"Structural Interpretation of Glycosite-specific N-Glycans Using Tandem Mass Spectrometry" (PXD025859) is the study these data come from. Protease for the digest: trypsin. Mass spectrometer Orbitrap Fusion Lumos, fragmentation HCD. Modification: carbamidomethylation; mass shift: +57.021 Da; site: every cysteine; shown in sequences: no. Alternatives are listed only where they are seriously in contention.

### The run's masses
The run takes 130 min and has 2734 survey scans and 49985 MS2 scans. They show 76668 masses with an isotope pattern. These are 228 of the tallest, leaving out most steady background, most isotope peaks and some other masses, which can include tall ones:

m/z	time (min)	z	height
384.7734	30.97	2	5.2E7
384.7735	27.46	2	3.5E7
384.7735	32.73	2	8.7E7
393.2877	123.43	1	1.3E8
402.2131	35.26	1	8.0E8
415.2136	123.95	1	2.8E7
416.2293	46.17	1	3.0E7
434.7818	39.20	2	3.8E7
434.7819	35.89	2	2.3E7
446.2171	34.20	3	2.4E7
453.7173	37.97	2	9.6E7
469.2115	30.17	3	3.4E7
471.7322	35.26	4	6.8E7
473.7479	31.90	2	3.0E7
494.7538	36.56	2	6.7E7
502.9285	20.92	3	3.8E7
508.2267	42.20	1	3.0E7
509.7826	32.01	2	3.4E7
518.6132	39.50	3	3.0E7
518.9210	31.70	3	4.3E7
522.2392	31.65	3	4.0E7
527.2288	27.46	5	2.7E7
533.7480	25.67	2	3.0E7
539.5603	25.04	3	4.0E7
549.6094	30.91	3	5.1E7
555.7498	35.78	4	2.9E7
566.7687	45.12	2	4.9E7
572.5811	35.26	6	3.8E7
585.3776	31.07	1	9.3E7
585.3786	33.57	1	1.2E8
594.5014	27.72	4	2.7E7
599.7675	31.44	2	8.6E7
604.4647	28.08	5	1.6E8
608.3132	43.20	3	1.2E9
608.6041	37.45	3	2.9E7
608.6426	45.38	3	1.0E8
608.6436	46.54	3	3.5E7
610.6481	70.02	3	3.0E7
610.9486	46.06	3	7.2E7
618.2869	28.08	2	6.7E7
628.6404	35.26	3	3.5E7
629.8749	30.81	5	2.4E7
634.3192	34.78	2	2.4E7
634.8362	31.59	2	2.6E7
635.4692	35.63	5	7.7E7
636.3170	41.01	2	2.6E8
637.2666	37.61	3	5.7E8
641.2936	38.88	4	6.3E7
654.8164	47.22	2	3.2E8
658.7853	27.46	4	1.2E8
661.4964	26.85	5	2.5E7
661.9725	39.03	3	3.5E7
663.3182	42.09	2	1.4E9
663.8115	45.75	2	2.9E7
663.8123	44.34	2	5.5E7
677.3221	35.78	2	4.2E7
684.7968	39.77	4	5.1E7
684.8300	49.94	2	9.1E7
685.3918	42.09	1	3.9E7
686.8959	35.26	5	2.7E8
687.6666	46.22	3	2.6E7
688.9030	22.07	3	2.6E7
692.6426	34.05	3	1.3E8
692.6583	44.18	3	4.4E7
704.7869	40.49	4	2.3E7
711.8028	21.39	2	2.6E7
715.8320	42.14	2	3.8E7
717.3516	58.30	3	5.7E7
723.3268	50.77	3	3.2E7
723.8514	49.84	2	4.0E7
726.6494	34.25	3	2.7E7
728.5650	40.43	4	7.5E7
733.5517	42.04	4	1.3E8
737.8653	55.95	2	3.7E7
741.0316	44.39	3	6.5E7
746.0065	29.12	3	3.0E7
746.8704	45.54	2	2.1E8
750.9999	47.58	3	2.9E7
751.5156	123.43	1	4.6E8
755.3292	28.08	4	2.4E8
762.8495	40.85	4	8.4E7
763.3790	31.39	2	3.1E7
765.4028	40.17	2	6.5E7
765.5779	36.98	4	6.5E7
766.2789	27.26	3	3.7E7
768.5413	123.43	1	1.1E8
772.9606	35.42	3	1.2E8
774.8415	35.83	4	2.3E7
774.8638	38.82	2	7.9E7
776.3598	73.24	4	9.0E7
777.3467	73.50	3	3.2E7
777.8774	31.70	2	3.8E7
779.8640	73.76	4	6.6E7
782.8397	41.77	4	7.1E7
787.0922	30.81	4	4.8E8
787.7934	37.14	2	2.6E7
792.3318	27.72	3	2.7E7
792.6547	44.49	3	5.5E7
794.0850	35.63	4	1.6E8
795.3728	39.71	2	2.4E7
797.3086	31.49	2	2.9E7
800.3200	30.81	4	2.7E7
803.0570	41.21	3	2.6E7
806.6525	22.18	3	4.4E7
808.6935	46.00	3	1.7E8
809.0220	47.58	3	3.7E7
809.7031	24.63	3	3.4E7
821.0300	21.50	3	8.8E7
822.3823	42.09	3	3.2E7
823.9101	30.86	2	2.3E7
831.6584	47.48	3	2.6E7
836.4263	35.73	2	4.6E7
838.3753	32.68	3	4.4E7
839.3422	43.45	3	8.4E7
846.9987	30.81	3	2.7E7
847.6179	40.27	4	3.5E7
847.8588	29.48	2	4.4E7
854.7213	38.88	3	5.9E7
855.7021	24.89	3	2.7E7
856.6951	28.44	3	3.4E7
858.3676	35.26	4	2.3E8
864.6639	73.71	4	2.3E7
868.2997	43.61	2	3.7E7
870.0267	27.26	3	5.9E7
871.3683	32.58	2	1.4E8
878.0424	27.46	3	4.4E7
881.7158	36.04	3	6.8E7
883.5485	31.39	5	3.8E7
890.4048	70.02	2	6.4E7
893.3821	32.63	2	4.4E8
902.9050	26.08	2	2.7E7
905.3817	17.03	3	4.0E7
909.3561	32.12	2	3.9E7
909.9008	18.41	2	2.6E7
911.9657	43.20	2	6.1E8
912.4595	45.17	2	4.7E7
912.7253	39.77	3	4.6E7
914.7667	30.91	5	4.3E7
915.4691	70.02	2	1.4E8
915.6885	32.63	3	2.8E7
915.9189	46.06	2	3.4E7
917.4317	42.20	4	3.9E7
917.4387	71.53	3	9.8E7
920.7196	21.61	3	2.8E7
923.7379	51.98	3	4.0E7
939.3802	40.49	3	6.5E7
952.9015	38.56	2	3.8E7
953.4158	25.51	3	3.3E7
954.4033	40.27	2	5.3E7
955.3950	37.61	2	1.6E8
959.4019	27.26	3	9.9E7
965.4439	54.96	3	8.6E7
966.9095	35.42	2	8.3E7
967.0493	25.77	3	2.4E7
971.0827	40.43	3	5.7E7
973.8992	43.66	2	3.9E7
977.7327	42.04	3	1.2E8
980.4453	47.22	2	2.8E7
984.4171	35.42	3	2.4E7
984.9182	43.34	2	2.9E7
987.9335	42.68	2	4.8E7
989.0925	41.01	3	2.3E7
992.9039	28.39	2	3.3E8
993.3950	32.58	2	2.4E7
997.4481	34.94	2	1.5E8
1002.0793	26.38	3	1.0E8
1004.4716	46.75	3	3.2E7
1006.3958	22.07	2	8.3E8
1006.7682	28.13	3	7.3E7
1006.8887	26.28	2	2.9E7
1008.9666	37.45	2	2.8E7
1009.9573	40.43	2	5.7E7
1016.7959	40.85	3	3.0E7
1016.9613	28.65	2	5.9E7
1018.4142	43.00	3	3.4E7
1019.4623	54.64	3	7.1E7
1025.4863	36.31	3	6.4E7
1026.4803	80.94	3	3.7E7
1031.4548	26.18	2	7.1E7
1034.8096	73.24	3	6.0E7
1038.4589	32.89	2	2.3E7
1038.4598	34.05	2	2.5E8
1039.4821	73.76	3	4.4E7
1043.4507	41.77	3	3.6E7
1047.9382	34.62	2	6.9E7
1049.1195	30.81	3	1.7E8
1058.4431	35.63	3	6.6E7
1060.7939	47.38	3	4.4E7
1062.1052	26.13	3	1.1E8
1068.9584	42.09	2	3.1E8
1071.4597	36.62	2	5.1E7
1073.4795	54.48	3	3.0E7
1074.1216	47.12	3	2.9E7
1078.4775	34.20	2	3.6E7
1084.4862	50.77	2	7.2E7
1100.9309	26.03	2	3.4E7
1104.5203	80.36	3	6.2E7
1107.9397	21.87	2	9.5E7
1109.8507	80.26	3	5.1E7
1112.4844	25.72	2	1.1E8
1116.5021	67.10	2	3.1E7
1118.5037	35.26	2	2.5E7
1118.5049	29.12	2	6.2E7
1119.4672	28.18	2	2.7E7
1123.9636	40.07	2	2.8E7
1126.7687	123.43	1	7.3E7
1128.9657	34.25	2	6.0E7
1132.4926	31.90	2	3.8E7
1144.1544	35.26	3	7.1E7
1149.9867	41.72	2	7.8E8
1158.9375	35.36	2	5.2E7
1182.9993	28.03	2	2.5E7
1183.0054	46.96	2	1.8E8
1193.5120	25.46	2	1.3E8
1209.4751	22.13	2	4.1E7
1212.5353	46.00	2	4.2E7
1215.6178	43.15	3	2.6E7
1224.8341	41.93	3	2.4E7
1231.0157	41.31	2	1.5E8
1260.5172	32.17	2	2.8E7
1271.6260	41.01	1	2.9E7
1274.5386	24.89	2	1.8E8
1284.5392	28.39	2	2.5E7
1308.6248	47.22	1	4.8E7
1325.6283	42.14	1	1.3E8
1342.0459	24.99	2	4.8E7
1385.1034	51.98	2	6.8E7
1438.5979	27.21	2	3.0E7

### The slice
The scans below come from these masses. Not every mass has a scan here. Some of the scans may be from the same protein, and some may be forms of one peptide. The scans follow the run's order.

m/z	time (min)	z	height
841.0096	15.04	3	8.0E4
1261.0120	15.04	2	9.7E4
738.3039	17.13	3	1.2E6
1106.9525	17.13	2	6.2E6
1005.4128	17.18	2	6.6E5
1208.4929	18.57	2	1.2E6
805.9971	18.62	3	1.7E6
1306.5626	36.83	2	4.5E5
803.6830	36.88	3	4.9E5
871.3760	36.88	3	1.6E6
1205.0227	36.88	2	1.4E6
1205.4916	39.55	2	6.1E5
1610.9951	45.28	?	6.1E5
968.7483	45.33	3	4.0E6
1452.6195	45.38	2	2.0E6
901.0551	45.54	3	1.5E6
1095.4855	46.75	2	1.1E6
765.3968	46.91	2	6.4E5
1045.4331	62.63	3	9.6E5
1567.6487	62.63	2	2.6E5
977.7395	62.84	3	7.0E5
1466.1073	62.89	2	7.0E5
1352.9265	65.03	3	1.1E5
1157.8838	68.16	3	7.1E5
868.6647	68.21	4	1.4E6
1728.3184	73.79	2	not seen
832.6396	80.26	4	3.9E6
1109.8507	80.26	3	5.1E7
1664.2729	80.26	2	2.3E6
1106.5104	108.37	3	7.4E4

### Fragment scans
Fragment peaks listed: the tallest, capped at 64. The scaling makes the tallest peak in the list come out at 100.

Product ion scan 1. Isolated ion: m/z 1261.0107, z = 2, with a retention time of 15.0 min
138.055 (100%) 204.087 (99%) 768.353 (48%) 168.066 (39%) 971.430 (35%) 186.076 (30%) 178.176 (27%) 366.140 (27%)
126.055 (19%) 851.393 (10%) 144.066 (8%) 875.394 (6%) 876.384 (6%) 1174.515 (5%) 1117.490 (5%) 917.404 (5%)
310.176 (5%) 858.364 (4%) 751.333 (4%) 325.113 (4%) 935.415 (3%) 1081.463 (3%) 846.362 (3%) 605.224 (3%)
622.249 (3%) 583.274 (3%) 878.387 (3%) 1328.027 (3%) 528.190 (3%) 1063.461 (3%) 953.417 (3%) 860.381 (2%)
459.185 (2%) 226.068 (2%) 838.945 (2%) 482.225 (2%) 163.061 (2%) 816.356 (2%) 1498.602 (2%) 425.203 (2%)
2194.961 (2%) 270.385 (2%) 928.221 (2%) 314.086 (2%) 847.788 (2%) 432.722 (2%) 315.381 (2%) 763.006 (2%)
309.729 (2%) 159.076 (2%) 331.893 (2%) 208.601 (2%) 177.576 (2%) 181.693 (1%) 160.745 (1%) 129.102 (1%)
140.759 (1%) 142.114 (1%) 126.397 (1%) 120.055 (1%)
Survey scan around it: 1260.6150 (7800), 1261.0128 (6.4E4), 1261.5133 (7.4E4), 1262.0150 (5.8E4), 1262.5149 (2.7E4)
What each peak is:
ox HexNAc fragment: 138.06
ox HexNAc: 204.09
Y0: 768.35
ox HexNAc-2H2O: 168.07
Y1: 971.43
ox HexNAc-H2O: 186.08
ox HexHexNAc: 366.14
ox HexNAc fragment: 144.07
Y2: 1174.52
Y1+Fuc: 1117.49
y2: 310.18
b6-17: 605.22
b6: 622.25
y5: 583.27
ox Hex2HexNAc: 528.19
b5: 459.19
y4: 482.23
y3: 425.20
internal-TG: 159.08
y1-18: 129.10
Proposed sequence: NATGDYK carrying about 1753 Da of N-glycan of unsettled composition 90%
Source protein: CD166 antigen (Alcam, Q61490)

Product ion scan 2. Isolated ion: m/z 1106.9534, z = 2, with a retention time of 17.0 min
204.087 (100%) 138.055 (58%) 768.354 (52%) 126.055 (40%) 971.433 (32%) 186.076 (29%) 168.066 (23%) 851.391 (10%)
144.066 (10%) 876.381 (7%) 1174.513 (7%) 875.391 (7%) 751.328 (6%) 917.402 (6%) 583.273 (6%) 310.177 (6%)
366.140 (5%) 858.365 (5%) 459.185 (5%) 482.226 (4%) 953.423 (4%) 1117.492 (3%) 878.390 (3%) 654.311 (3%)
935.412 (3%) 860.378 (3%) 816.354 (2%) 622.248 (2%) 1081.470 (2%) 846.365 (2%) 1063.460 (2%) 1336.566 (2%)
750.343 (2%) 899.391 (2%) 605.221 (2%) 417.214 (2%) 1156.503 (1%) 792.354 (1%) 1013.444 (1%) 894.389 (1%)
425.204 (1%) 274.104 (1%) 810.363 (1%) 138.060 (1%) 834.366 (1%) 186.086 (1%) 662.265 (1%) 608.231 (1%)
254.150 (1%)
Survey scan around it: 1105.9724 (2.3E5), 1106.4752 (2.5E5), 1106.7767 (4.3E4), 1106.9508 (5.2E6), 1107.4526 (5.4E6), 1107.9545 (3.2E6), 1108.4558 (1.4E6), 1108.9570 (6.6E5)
What each peak is:
ox HexNAc: 204.09
ox HexNAc fragment: 138.06
Y0: 768.35
Y1: 971.43
ox HexNAc-H2O: 186.08
ox HexNAc-2H2O: 168.07
ox HexNAc fragment: 144.07
Y2: 1174.51
y5: 583.27
y2: 310.18
ox HexHexNAc: 366.14
b5: 459.19
y4: 482.23
Y1+Fuc: 1117.49
y6: 654.31
b6: 622.25
Y3: 1336.57
b6-17: 605.22
y3: 425.20
internal-TGD: 274.10
b2: 186.09
Proposed sequence: N(+1444.53)ATGDYK 90%
Source protein: CD166 antigen (Alcam, Q61490)

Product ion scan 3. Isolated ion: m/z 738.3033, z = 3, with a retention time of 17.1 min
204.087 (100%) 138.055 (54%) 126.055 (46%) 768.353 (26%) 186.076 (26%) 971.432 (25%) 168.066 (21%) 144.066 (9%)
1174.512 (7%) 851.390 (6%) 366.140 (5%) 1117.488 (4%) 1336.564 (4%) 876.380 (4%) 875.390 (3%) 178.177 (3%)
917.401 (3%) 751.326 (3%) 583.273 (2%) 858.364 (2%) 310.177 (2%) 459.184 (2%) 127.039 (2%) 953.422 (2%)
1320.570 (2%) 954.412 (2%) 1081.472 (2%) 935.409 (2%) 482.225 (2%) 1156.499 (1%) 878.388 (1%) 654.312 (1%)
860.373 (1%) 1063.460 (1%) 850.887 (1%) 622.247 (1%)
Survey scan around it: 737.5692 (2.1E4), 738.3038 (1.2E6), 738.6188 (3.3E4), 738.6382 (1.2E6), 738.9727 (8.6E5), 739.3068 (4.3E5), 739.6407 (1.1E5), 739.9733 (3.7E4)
What each peak is:
ox HexNAc: 204.09
ox HexNAc fragment: 138.06
Y0: 768.35
ox HexNAc-H2O: 186.08
Y1: 971.43
ox HexNAc-2H2O: 168.07
ox HexNAc fragment: 144.07
Y2: 1174.51
ox HexHexNAc: 366.14
Y1+Fuc: 1117.49
Y3: 1336.56
y5: 583.27
y2: 310.18
b5: 459.18
Y2+Fuc: 1320.57
y4: 482.23
y6: 654.31
b6: 622.25
Proposed sequence: N(+1444.53)ATGDYK 90%
Source protein: CD166 antigen (Alcam, Q61490)

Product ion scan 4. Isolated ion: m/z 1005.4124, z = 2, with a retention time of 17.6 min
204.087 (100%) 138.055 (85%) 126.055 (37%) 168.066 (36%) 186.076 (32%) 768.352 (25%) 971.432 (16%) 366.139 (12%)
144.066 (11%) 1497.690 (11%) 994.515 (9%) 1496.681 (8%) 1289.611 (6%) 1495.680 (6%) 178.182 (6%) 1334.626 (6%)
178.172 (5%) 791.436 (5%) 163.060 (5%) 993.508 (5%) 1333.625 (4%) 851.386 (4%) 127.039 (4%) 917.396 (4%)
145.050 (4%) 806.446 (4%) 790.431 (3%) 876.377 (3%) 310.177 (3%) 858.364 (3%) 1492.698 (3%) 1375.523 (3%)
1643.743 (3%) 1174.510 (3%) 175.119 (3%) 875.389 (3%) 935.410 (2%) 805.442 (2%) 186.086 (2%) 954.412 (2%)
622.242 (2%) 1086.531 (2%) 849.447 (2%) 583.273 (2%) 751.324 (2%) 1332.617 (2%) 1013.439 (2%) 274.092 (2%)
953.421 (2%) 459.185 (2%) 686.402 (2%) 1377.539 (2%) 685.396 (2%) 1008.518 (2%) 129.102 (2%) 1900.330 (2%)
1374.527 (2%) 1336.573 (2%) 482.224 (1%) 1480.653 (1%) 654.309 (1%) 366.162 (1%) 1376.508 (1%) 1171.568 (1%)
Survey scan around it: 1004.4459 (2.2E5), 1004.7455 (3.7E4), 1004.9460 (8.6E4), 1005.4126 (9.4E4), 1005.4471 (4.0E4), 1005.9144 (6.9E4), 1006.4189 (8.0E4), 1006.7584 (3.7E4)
What each peak is:
ox HexNAc: 204.09
ox HexNAc fragment: 138.06
ox HexNAc-2H2O: 168.07
ox HexNAc-H2O: 186.08
Y0: 768.35
Y1: 971.43
ox HexHexNAc: 366.14
ox HexNAc fragment: 144.07
y2: 310.18
Y2: 1174.51
b2: 186.09
b6: 622.24
y5: 583.27
b5: 459.19
y1-18: 129.10
Y3: 1336.57
y4: 482.22
y6: 654.31
Proposed sequence: NATGDYK carrying about 1241 Da of N-glycan of unsettled composition 90%
Source protein: CD166 antigen (Alcam, Q61490)

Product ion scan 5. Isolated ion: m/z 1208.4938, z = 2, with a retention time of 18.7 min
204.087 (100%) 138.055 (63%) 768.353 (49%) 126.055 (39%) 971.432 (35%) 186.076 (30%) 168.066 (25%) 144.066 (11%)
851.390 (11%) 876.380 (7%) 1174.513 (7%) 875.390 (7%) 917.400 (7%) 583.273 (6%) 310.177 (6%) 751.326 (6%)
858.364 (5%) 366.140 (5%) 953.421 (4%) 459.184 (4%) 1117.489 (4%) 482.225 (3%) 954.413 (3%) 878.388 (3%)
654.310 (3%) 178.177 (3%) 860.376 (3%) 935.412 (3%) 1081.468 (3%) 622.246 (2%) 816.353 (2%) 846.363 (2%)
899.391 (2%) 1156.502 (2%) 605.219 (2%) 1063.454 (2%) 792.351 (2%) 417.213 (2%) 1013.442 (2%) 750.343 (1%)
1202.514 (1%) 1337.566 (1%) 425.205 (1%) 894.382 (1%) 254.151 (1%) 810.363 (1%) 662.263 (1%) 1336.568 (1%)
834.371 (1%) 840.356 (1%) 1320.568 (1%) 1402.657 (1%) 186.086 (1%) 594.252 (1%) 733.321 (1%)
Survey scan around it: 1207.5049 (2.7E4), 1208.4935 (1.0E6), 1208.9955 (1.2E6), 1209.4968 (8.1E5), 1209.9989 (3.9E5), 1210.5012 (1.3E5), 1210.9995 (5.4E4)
What each peak is:
ox HexNAc: 204.09
ox HexNAc fragment: 138.06
Y0: 768.35
Y1: 971.43
ox HexNAc-H2O: 186.08
ox HexNAc-2H2O: 168.07
ox HexNAc fragment: 144.07
Y2: 1174.51
y5: 583.27
y2: 310.18
ox HexHexNAc: 366.14
b5: 459.18
Y1+Fuc: 1117.49
y4: 482.23
y6: 654.31
b6: 622.25
b6-17: 605.22
Y3 M+1: 1337.57
y3: 425.21
Y3: 1336.57
Y2+Fuc: 1320.57
b2: 186.09
a6: 594.25
Proposed sequence: N(+1647.61)ATGDYK 90%
Source protein: CD166 antigen (Alcam, Q61490)

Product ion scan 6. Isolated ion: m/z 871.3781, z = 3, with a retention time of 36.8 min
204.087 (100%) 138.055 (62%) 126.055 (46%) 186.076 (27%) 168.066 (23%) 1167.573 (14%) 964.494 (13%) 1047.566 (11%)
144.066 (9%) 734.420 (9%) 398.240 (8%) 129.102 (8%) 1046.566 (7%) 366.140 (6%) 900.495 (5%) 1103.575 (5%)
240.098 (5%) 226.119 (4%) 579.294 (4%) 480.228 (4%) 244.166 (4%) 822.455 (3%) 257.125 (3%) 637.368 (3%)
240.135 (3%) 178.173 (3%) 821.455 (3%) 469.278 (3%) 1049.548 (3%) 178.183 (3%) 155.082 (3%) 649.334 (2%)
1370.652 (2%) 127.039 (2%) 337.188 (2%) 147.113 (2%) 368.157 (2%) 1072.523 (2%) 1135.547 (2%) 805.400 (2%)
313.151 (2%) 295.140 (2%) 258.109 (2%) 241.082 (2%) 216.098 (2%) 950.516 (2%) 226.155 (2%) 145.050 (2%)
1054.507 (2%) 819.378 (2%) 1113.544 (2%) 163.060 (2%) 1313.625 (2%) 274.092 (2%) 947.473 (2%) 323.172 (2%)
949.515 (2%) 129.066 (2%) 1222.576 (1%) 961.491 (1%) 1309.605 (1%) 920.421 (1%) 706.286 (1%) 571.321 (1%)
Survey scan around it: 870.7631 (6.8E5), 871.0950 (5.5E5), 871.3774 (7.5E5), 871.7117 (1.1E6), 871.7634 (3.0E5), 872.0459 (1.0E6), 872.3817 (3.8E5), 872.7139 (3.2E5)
What each peak is:
ox HexNAc: 204.09
ox HexNAc fragment: 138.06
ox HexNAc-H2O: 186.08
ox HexNAc-2H2O: 168.07
Y1: 1167.57
Y0: 964.49
ox HexNAc fragment: 144.07
y1-18: 129.10
ox HexHexNAc: 366.14
y4: 579.29
y3: 480.23
Y2: 1370.65
y1: 147.11
Y1+Fuc: 1313.63
Proposed sequence: N(+1647.61)ATVVWM(+15.99)K 90%
Source protein: CD166 antigen (Alcam, Q61490)

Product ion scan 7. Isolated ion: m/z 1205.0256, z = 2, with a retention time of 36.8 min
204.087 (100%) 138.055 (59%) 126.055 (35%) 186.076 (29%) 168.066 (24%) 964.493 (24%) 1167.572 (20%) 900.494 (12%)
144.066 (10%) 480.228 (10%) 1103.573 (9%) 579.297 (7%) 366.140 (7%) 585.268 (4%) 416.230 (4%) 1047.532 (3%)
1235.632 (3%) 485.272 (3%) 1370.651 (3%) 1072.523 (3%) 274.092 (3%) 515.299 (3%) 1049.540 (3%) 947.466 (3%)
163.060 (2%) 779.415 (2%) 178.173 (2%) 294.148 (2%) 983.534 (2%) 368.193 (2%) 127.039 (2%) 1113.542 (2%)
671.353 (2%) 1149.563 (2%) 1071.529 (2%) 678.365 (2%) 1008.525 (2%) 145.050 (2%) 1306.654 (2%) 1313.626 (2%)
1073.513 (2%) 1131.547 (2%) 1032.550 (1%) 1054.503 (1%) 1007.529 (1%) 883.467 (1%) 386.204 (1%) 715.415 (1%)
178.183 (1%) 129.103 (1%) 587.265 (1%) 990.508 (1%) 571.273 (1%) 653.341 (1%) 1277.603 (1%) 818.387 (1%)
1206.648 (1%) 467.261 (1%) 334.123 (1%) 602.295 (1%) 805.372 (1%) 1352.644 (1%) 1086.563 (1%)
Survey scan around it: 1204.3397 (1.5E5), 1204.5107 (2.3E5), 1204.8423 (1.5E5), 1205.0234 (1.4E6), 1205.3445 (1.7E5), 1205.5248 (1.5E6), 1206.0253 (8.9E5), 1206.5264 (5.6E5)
What each peak is:
ox HexNAc: 204.09
ox HexNAc fragment: 138.06
ox HexNAc-H2O: 186.08
ox HexNAc-2H2O: 168.07
Y0: 964.49
Y1: 1167.57
ox HexNAc fragment: 144.07
y3: 480.23
y4: 579.30
ox HexHexNAc: 366.14
y3-64: 416.23
b5: 485.27
Y2: 1370.65
y4-64: 515.30
y6: 779.42
y2: 294.15
b4-18: 368.19
b6: 671.35
y5: 678.37
Y1+Fuc: 1313.63
b4: 386.20
y6-64: 715.42
y1-18: 129.10
b6-18: 653.34
b7: 818.39
b5-18: 467.26
internal-WM(+15.99): 334.12
Proposed sequence: NATVVWM(+15.99)K with an N-glycan of about 1445 Da, composition not settled 90%
Source protein: CD166 antigen (Alcam, Q61490)

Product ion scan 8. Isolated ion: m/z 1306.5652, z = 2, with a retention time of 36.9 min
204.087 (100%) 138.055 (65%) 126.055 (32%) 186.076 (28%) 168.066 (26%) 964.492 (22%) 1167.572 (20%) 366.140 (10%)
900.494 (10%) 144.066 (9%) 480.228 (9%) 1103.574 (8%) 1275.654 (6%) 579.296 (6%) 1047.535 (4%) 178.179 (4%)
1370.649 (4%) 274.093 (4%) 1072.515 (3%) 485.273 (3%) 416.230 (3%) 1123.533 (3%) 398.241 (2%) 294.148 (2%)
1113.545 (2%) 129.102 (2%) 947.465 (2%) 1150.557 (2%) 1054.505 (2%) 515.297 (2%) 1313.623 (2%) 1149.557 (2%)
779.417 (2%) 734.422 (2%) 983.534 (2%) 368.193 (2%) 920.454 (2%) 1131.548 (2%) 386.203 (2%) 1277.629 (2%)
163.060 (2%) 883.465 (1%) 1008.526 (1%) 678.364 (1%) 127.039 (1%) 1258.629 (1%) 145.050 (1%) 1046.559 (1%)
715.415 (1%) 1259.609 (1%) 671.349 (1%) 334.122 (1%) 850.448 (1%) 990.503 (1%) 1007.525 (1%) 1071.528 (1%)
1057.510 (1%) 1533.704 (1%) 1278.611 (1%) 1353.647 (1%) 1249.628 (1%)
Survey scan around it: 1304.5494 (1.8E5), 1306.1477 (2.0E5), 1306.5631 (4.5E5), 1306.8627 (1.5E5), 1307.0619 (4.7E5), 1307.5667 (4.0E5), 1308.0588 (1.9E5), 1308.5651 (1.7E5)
What each peak is:
ox HexNAc: 204.09
ox HexNAc fragment: 138.06
ox HexNAc-H2O: 186.08
ox HexNAc-2H2O: 168.07
Y0: 964.49
Y1: 1167.57
ox HexHexNAc: 366.14
ox HexNAc fragment: 144.07
y3: 480.23
y4: 579.30
Y2: 1370.65
b5: 485.27
y3-64: 416.23
y2: 294.15
y1-18: 129.10
y4-64: 515.30
Y1+Fuc: 1313.62
y6: 779.42
b4-18: 368.19
b4: 386.20
y5: 678.36
y6-64: 715.42
b6: 671.35
internal-WM(+15.99): 334.12
y7: 850.45
Proposed sequence: N(+1647.61)ATVVWM(+15.99)K 90%
Source protein: CD166 antigen (Alcam, Q61490)

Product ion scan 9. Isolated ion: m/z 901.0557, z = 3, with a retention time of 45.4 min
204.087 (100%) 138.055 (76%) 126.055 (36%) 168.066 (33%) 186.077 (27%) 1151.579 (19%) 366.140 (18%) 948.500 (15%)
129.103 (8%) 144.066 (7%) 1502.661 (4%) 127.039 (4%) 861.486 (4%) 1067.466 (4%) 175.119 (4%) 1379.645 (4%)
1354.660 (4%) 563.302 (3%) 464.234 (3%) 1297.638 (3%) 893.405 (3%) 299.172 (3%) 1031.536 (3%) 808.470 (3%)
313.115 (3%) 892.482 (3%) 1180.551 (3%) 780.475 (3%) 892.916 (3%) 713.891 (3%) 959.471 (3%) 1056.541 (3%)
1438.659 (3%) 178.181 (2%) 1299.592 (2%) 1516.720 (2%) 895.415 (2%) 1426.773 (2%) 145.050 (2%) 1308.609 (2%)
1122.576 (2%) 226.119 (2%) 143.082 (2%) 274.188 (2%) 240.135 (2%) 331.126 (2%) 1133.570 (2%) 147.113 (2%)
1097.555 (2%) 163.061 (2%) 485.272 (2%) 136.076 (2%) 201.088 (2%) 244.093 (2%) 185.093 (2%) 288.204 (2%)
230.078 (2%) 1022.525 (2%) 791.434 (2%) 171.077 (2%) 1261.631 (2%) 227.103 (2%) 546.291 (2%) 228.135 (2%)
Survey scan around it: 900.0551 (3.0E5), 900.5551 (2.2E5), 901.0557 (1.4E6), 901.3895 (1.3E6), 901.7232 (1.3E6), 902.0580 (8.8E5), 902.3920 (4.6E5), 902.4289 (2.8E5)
What each peak is:
ox HexNAc: 204.09
ox HexNAc fragment: 138.06
ox HexNAc-2H2O: 168.07
ox HexNAc-H2O: 186.08
Y1: 1151.58
ox HexHexNAc: 366.14
Y0: 948.50
y1-18: 129.10
ox HexNAc fragment: 144.07
Y2: 1354.66
y4: 563.30
y3: 464.23
Y1+Fuc: 1297.64
Y3: 1516.72
y1: 147.11
b5: 485.27
Proposed sequence: NATVVWMK with an N-glycan of about 1753 Da, composition not settled 90%
Source protein: CD166 antigen (Alcam, Q61490)

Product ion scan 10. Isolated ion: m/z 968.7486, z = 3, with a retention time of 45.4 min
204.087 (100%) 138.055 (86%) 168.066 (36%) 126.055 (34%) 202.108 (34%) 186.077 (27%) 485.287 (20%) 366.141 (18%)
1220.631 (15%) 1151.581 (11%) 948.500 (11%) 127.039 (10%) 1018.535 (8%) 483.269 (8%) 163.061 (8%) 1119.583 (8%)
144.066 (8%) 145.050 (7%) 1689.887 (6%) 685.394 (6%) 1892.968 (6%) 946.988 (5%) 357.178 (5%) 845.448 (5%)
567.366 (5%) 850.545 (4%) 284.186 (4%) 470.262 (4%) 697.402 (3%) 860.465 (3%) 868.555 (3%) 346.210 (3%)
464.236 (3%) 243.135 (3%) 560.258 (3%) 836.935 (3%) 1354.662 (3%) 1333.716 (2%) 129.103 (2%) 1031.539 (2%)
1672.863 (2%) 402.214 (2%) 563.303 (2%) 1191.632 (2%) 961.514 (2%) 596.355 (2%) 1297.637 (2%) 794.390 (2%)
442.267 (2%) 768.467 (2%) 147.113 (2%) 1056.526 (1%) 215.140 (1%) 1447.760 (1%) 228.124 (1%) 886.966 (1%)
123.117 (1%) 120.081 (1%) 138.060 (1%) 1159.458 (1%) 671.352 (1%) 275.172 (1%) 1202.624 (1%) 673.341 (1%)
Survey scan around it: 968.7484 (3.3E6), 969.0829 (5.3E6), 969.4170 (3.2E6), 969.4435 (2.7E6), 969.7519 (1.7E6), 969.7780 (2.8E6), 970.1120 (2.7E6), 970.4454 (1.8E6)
What each peak is:
ox HexNAc: 204.09
ox HexNAc fragment: 138.06
ox HexNAc-2H2O: 168.07
ox HexNAc-H2O: 186.08
ox HexHexNAc: 366.14
Y1: 1151.58
Y0: 948.50
ox HexNAc fragment: 144.07
y3: 464.24
Y4(3+): 560.26
Y2: 1354.66
y1-18: 129.10
y4: 563.30
Y1+Fuc: 1297.64
y1: 147.11
b6: 671.35
Proposed sequence: NATVVWMK, glycosylated (about 1956 Da of glycan, composition uncertain) 90%
Source protein: CD166 antigen (Alcam, Q61490)

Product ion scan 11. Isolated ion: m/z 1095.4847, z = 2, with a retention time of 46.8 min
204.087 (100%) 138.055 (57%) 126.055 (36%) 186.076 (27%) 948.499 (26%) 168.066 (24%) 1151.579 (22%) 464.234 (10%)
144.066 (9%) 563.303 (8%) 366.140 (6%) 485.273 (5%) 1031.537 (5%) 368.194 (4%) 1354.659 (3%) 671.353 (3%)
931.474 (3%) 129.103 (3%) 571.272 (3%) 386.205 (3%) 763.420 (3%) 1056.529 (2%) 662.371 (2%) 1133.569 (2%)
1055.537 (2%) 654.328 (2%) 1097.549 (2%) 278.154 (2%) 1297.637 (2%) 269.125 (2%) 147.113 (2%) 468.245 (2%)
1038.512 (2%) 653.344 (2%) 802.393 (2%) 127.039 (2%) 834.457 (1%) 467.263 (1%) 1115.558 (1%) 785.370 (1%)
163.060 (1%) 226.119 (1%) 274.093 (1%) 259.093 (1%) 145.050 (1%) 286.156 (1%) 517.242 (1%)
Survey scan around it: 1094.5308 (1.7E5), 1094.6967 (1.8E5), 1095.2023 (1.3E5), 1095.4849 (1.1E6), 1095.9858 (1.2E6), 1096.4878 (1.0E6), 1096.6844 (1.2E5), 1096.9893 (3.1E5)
What each peak is:
ox HexNAc: 204.09
ox HexNAc fragment: 138.06
ox HexNAc-H2O: 186.08
Y0: 948.50
ox HexNAc-2H2O: 168.07
Y1: 1151.58
y3: 464.23
ox HexNAc fragment: 144.07
y4: 563.30
ox HexHexNAc: 366.14
b5: 485.27
b4-18: 368.19
Y2: 1354.66
b6: 671.35
y1-18: 129.10
b4: 386.21
y6: 763.42
y5: 662.37
b6-17: 654.33
y2: 278.15
Y1+Fuc: 1297.64
b3-18: 269.13
y1: 147.11
b5-17: 468.25
b6-18: 653.34
b7: 802.39
y7: 834.46
b5-18: 467.26
b7-17: 785.37
internal-VW: 286.16
Proposed sequence: N(+1241.45)ATVVWMK 90%
Source protein: CD166 antigen (Alcam, Q61490)

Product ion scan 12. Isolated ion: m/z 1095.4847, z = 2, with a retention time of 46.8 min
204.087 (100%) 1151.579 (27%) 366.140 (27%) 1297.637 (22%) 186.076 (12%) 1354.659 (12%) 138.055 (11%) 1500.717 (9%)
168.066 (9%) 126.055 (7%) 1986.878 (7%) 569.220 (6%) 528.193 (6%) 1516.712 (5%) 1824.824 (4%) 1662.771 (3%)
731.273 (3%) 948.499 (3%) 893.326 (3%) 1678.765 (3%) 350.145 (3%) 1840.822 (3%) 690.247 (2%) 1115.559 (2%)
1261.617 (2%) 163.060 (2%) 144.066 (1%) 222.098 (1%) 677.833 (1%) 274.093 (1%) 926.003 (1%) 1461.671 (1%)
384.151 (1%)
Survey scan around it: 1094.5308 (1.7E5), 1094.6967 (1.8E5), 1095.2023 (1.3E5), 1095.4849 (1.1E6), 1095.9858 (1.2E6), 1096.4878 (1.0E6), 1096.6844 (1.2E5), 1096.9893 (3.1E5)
What each peak is: none made
Proposed sequence: not identified

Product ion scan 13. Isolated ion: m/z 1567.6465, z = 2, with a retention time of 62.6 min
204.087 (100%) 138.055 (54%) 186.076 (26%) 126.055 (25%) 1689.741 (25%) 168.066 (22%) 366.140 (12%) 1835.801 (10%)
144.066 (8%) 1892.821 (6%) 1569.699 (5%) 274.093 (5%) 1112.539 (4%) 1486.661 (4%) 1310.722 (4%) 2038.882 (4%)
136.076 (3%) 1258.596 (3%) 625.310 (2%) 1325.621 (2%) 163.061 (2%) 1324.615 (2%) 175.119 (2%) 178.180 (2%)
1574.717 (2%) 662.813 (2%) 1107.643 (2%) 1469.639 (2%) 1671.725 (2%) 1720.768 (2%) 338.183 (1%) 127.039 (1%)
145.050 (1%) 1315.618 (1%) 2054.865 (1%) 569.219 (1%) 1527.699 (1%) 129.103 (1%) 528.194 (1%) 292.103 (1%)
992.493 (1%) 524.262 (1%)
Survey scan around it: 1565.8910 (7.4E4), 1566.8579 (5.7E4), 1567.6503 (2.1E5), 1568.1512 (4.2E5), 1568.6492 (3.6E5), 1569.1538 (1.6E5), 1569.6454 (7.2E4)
What each peak is:
ox HexNAc: 204.09
ox HexNAc fragment: 138.06
ox HexNAc-H2O: 186.08
Y1: 1689.74
ox HexNAc-2H2O: 168.07
ox HexHexNAc: 366.14
Y1+Fuc: 1835.80
ox HexNAc fragment: 144.07
Y2: 1892.82
Y0: 1486.66
Y2+Fuc: 2038.88
imm. Y: 136.08
y4: 625.31
y1: 175.12
y2: 338.18
Y3: 2054.87
ox Hex2HexNAc: 528.19
y3: 524.26
Proposed sequence: DSYPDGNITWYR, glycosylated (about 1648 Da of glycan, composition uncertain) 90%
Source protein: CD166 antigen (Alcam, Q61490)

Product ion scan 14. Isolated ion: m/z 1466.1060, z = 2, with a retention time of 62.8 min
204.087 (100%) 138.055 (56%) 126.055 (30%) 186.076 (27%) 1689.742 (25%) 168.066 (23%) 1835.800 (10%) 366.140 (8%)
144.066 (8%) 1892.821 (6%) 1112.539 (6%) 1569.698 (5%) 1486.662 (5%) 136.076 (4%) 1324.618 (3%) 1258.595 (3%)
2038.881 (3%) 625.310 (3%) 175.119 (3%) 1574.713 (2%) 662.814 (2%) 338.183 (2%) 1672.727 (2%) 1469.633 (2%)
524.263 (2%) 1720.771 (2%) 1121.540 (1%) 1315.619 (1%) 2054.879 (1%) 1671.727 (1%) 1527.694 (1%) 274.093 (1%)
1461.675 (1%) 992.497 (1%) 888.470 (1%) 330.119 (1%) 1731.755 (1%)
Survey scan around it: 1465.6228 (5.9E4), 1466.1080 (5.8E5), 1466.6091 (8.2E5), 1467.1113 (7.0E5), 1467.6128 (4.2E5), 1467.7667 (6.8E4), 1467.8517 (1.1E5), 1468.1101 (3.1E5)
What each peak is:
ox HexNAc: 204.09
ox HexNAc fragment: 138.06
ox HexNAc-H2O: 186.08
Y1: 1689.74
ox HexNAc-2H2O: 168.07
Y1+Fuc: 1835.80
ox HexHexNAc: 366.14
ox HexNAc fragment: 144.07
Y2: 1892.82
Y0: 1486.66
imm. Y: 136.08
Y2+Fuc: 2038.88
y4: 625.31
y1: 175.12
y2: 338.18
y3: 524.26
y9: 1121.54
Y3: 2054.88
Proposed sequence: DSYPDGN(+1444.53)ITWYR 90%
Source protein: CD166 antigen (Alcam, Q61490)

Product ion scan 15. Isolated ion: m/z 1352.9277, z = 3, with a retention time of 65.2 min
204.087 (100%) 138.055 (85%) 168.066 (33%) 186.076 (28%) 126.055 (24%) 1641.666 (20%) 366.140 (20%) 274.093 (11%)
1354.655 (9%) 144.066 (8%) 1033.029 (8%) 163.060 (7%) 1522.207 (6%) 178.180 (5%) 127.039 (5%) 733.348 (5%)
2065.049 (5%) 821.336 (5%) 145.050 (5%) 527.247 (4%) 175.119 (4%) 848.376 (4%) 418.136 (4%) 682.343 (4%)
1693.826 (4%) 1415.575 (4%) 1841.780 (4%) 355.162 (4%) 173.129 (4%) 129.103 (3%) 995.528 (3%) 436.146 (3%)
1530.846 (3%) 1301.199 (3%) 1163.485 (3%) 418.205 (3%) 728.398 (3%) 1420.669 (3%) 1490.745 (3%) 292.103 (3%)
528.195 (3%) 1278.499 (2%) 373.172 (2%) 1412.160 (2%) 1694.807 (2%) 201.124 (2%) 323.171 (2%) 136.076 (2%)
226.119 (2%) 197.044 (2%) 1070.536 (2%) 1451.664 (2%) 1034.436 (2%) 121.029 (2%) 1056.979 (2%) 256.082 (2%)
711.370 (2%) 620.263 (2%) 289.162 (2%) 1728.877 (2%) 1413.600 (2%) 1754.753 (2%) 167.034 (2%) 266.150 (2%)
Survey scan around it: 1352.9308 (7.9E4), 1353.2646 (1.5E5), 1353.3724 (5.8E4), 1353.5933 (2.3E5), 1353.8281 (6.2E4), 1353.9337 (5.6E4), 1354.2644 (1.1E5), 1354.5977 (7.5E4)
What each peak is:
ox HexNAc: 204.09
ox HexNAc fragment: 138.06
ox HexNAc-2H2O: 168.07
ox HexNAc-H2O: 186.08
y14: 1641.67
ox HexHexNAc: 366.14
ox HexNAc fragment: 144.07
Y1(2+): 1522.21
y6: 733.35
y14(2+): 821.34
y1: 175.12
y7: 848.38
y12: 1415.58
y16: 1841.78
a2: 173.13
y10: 1163.49
y3: 418.21
b7: 728.40
Y0(2+): 1420.67
ox Hex2HexNAc: 528.20
y11: 1278.50
b2: 201.12
y9: 1034.44
y19(2+): 1056.98
b7-17: 711.37
y5: 620.26
y2: 289.16
y15: 1754.75
Proposed sequence: TVNSLNVSAISIPEHDEADDISDENR with an N-glycan of about 1216 Da, composition not settled 90%
Source protein: CD166 antigen (Alcam, Q61490)

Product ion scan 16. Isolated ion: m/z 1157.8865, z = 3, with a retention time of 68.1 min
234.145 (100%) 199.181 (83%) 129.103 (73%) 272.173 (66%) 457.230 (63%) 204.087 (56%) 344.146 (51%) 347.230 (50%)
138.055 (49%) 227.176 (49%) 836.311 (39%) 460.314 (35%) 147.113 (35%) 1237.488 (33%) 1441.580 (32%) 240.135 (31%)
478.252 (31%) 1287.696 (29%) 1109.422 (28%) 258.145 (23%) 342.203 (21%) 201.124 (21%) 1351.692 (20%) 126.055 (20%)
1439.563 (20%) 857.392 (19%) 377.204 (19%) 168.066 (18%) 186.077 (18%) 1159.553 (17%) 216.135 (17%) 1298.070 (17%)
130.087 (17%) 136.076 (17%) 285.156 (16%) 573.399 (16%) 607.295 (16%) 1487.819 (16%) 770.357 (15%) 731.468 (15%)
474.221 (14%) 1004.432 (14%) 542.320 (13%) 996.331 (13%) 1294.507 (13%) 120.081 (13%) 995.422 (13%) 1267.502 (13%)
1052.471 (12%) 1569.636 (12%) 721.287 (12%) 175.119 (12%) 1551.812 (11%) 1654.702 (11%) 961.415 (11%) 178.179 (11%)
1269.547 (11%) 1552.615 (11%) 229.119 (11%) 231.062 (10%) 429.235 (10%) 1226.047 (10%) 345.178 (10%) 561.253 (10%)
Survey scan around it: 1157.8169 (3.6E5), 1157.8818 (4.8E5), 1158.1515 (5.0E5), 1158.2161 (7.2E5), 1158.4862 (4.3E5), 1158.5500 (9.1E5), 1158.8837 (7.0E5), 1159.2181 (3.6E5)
What each peak is:
y2: 234.15
internal-LL-28: 199.18
y1-18: 129.10
y3: 347.23
internal-LL: 227.18
b7: 836.31
y4: 460.31
y1: 147.11
b10: 1237.49
b12: 1441.58
b2-18: 240.14
y15-64: 1287.70
b9: 1109.42
b2: 258.15
internal-SL: 201.12
y15: 1351.69
y2-18: 216.14
y1-17: 130.09
internal-LGGG: 285.16
y5: 573.40
y17-64: 1487.82
y7: 731.47
b4: 474.22
b17(2+): 1004.43
b11: 1294.51
imm. F: 120.08
b17-18(2+): 995.42
b18-17(2+): 1052.47
b13: 1569.64
b6: 721.29
y17: 1551.81
b13-17: 1552.62
b3: 345.18
b5: 561.25
Proposed sequence: KESESCDCLQGFQLTHSLGGGTGSGM(+15.99)GTLLISK 99%
Source protein: Tubulin beta-2B chain (Tubb2b, Q9CWF2) (or a close relative)

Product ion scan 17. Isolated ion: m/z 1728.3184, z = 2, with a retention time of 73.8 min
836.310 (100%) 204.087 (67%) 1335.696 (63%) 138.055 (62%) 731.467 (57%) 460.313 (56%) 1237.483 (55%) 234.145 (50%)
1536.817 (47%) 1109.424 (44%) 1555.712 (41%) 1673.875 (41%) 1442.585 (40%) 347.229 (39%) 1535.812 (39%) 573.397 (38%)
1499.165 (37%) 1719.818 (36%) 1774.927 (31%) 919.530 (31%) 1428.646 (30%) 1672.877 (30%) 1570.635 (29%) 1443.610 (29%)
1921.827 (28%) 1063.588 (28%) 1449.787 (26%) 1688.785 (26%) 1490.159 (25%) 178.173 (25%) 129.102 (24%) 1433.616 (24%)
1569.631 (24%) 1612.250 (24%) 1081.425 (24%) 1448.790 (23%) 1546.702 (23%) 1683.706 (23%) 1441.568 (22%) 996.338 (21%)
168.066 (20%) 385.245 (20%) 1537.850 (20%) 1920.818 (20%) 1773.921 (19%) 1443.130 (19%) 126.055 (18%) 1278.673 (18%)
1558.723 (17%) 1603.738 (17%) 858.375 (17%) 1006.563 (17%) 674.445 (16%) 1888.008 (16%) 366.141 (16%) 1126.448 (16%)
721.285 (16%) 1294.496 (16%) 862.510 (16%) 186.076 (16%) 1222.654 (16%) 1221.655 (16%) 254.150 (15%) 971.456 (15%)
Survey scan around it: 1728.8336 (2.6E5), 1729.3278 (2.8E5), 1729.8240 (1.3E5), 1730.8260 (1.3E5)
Against scan 16, this peptide measures about 16.02 Da lighter. Recurring here: scan 16's b11, b12, b13, y2, y3, y4, y5 and y7. Moved by the same mass: scan 16's y15 to 1335.70, y17 to 1535.81.
What each peak is:
b7: 836.31
y15: 1335.70
y7: 731.47
y4: 460.31
b10: 1237.48
y2: 234.15
y17 M+1: 1536.82
b9: 1109.42
y18 M+1: 1673.88
y3: 347.23
y17: 1535.81
y5: 573.40
precursor-17(2+): 1719.82
y19 M+1: 1774.93
y9: 919.53
y18: 1672.88
b13 M+1: 1570.64
b16 M+1: 1921.83
y11: 1063.59
y16 M+1: 1449.79
b29-17(2+): 1490.16
y1-18: 129.10
b28-17(2+): 1433.62
b13: 1569.63
a9: 1081.43
y16: 1448.79
b30-17(2+): 1546.70
b12: 1441.57
b8: 996.34
internal-GTLL: 385.25
b16: 1920.82
y19: 1773.92
y14: 1278.67
y10: 1006.56
y6: 674.45
b6: 721.29
b11: 1294.50
y8: 862.51
y13 M+1: 1222.65
y13: 1221.66
Proposed sequence: KESESCDCLQGFQLTHSLGGGTGSGMGTLLISK 99%
Source protein: Tubulin beta-2B chain (Tubb2b, Q9CWF2) (or a close relative)

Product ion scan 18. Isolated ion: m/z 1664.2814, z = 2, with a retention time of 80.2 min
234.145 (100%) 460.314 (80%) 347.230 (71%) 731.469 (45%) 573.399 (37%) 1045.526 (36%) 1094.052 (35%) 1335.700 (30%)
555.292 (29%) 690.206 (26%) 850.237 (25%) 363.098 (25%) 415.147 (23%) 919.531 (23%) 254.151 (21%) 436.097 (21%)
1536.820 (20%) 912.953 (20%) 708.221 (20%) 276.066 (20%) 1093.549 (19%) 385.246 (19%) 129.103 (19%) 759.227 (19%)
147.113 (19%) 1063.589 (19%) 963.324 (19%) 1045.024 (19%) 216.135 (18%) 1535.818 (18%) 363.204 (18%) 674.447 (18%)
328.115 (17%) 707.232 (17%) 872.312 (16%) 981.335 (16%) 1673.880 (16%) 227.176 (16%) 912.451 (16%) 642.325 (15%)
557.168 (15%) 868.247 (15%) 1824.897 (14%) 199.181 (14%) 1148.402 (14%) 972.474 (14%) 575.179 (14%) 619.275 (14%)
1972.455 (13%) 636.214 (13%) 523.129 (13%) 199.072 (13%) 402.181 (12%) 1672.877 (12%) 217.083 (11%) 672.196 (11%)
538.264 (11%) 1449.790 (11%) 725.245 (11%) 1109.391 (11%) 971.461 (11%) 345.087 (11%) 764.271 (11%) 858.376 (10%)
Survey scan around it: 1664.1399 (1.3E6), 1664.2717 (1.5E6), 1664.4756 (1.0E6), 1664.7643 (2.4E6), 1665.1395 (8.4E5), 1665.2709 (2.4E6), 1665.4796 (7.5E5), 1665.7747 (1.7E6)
Relative to scan 17, the neutral mass is about 128.07 Da lighter. Shared peaks include scan 17's y5, y6, y7, y9, y11, y15, y17 and y18. Moved by the same mass: that scan's b7 to 708.22 (b6 here), b8 to 868.25 (b7 here), b9 to 981.34 (b8 here), b10 to 1109.39 (b9 here).
What each peak is:
y2: 234.15
y4: 460.31
y3: 347.23
y7: 731.47
y5: 573.40
y15: 1335.70
b6-18: 690.21
b7-18: 850.24
internal-SCD: 363.10
b4-18: 415.15
y9: 919.53
internal-CDC: 436.10
y17 M+1: 1536.82
b6: 708.22
internal-CD: 276.07
internal-GTLL: 385.25
y1-18: 129.10
y1: 147.11
y11: 1063.59
b8-18: 963.32
y2-18: 216.14
y17: 1535.82
y6: 674.45
b3-18: 328.12
b8: 981.34
y18 M+1: 1673.88
internal-LL: 227.18
b7: 868.25
internal-LL-28: 199.18
b10-18: 1148.40
b5-18: 575.18
internal-SCDC: 523.13
b2-18: 199.07
internal-CLQ: 402.18
y18: 1672.88
b2: 217.08
b9: 1109.39
internal-SCD-18: 345.09
Proposed sequence: ESESCDCLQGFQLTHSLGGGTGSGMGTLLISK 99%
Source protein: Tubulin beta-2B chain (Tubb2b, Q9CWF2) (or a close relative)

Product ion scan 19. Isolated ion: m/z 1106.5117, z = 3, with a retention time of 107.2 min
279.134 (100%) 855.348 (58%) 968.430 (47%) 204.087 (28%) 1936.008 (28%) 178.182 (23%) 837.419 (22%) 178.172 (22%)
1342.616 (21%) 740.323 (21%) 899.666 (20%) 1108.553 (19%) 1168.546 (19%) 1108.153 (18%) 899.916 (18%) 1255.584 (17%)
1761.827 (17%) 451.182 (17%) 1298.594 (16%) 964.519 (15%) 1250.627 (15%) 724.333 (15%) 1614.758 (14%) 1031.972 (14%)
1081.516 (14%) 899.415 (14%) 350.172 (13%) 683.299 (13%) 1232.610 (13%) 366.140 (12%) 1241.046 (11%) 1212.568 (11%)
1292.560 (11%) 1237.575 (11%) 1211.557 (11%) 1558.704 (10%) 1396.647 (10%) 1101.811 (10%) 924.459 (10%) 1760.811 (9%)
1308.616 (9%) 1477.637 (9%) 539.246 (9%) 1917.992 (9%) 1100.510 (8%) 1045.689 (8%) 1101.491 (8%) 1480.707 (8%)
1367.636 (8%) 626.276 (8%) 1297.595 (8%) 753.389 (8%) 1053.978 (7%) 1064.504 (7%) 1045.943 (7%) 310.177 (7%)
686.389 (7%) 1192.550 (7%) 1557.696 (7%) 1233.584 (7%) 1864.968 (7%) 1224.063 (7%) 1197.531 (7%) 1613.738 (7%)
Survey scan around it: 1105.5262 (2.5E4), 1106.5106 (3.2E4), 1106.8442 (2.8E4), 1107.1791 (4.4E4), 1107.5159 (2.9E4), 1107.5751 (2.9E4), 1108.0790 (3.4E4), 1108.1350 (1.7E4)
What each peak is:
b8: 837.42
y8: 740.32
b17 M+1: 1761.83
b13: 1298.59
b7: 724.33
y7: 683.30
b12 M+1: 1212.57
y13-17: 1237.58
b12: 1211.56
b9: 924.46
b17: 1760.81
y5: 539.25
precursor-17(3+): 1100.51
b15-18: 1480.71
y6: 626.28
b11-18: 1064.50
y2: 310.18
y31-18(2+): 1557.70
b16: 1613.74
Proposed sequence: LAYSSAMLSSAESSLDFSQSSSLLNGGSGGDYK with an M+1 precursor 90%
Source protein: Neurofilament medium polypeptide (Nefm, P08553)

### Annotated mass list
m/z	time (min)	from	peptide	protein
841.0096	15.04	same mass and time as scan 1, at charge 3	NATGDYK with an N-glycan of about 1753 Da, composition not settled	Alcam
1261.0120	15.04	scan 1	NATGDYK, glycosylated (about 1753 Da of glycan, composition uncertain)	Alcam
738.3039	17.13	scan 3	N(+1444.53)ATGDYK	Alcam
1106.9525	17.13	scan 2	N(+1444.53)ATGDYK	Alcam
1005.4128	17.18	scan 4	NATGDYK plus an N-glycan near 1241 Da; its composition is open	Alcam
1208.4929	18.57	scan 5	N(+1647.61)ATGDYK	Alcam
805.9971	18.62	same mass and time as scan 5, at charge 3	N(+1647.61)ATGDYK	Alcam
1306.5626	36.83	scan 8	N(+1647.61)ATVVWM(+15.99)K	Alcam
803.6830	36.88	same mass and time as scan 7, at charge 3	NATVVWM(+15.99)K with an N-glycan of about 1445 Da, composition not settled	Alcam
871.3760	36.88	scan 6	N(+1647.61)ATVVWM(+15.99)K	Alcam
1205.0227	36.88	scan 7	NATVVWM(+15.99)K, glycosylated (about 1445 Da of glycan, composition uncertain)	Alcam
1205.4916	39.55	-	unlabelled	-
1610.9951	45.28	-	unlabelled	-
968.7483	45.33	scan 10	NATVVWMK plus an N-glycan near 1956 Da; its composition is open	Alcam
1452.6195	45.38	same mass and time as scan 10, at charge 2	NATVVWMK plus an N-glycan near 1956 Da; its composition is open	Alcam
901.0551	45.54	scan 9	NATVVWMK with an N-glycan of about 1753 Da, composition not settled	Alcam
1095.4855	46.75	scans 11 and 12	N(+1241.45)ATVVWMK	Alcam
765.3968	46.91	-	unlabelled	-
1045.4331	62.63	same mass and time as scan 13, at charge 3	DSYPDGNITWYR plus an N-glycan near 1648 Da; its composition is open	Alcam
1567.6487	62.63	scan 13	DSYPDGNITWYR plus an N-glycan near 1648 Da; its composition is open	Alcam
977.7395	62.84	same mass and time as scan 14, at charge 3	DSYPDGN(+1444.53)ITWYR	Alcam
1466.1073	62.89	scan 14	DSYPDGN(+1444.53)ITWYR	Alcam
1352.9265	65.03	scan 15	TVNSLNVSAISIPEHDEADDISDENR, glycosylated (about 1216 Da of glycan, composition uncertain)	Alcam
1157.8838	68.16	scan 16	KESESCDCLQGFQLTHSLGGGTGSGM(+15.99)GTLLISK	Tubb2b (or a close relative)
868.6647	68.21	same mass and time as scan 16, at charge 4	KESESCDCLQGFQLTHSLGGGTGSGM(+15.99)GTLLISK	Tubb2b (or a close relative)
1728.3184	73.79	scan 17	KESESCDCLQGFQLTHSLGGGTGSGMGTLLISK	Tubb2b (or a close relative)
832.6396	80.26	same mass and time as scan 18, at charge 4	ESESCDCLQGFQLTHSLGGGTGSGMGTLLISK	Tubb2b (or a close relative)
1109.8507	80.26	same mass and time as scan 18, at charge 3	ESESCDCLQGFQLTHSLGGGTGSGMGTLLISK	Tubb2b (or a close relative)
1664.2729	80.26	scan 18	ESESCDCLQGFQLTHSLGGGTGSGMGTLLISK	Tubb2b (or a close relative)
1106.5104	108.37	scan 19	LAYSSAMLSSAESSLDFSQSSSLLNGGSGGDYK with an M+1 precursor	Nefm

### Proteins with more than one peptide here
- Scans 1, 2, 3, 4, 5, 6, 7, 8, 9, 10, 11, 13, 14 and 15: 4 peptides of CD166 antigen (Alcam, Q61490). These scans cover residues 161-172, 306-312, 361-368 and 494-519 of its 583 residues.
- Scans 16, 17 and 18: 2 peptides of Tubulin beta-2B chain (Tubb2b, Q9CWF2). These scans cover residues 122-154 of its 445 residues. Each could also come from a close relative.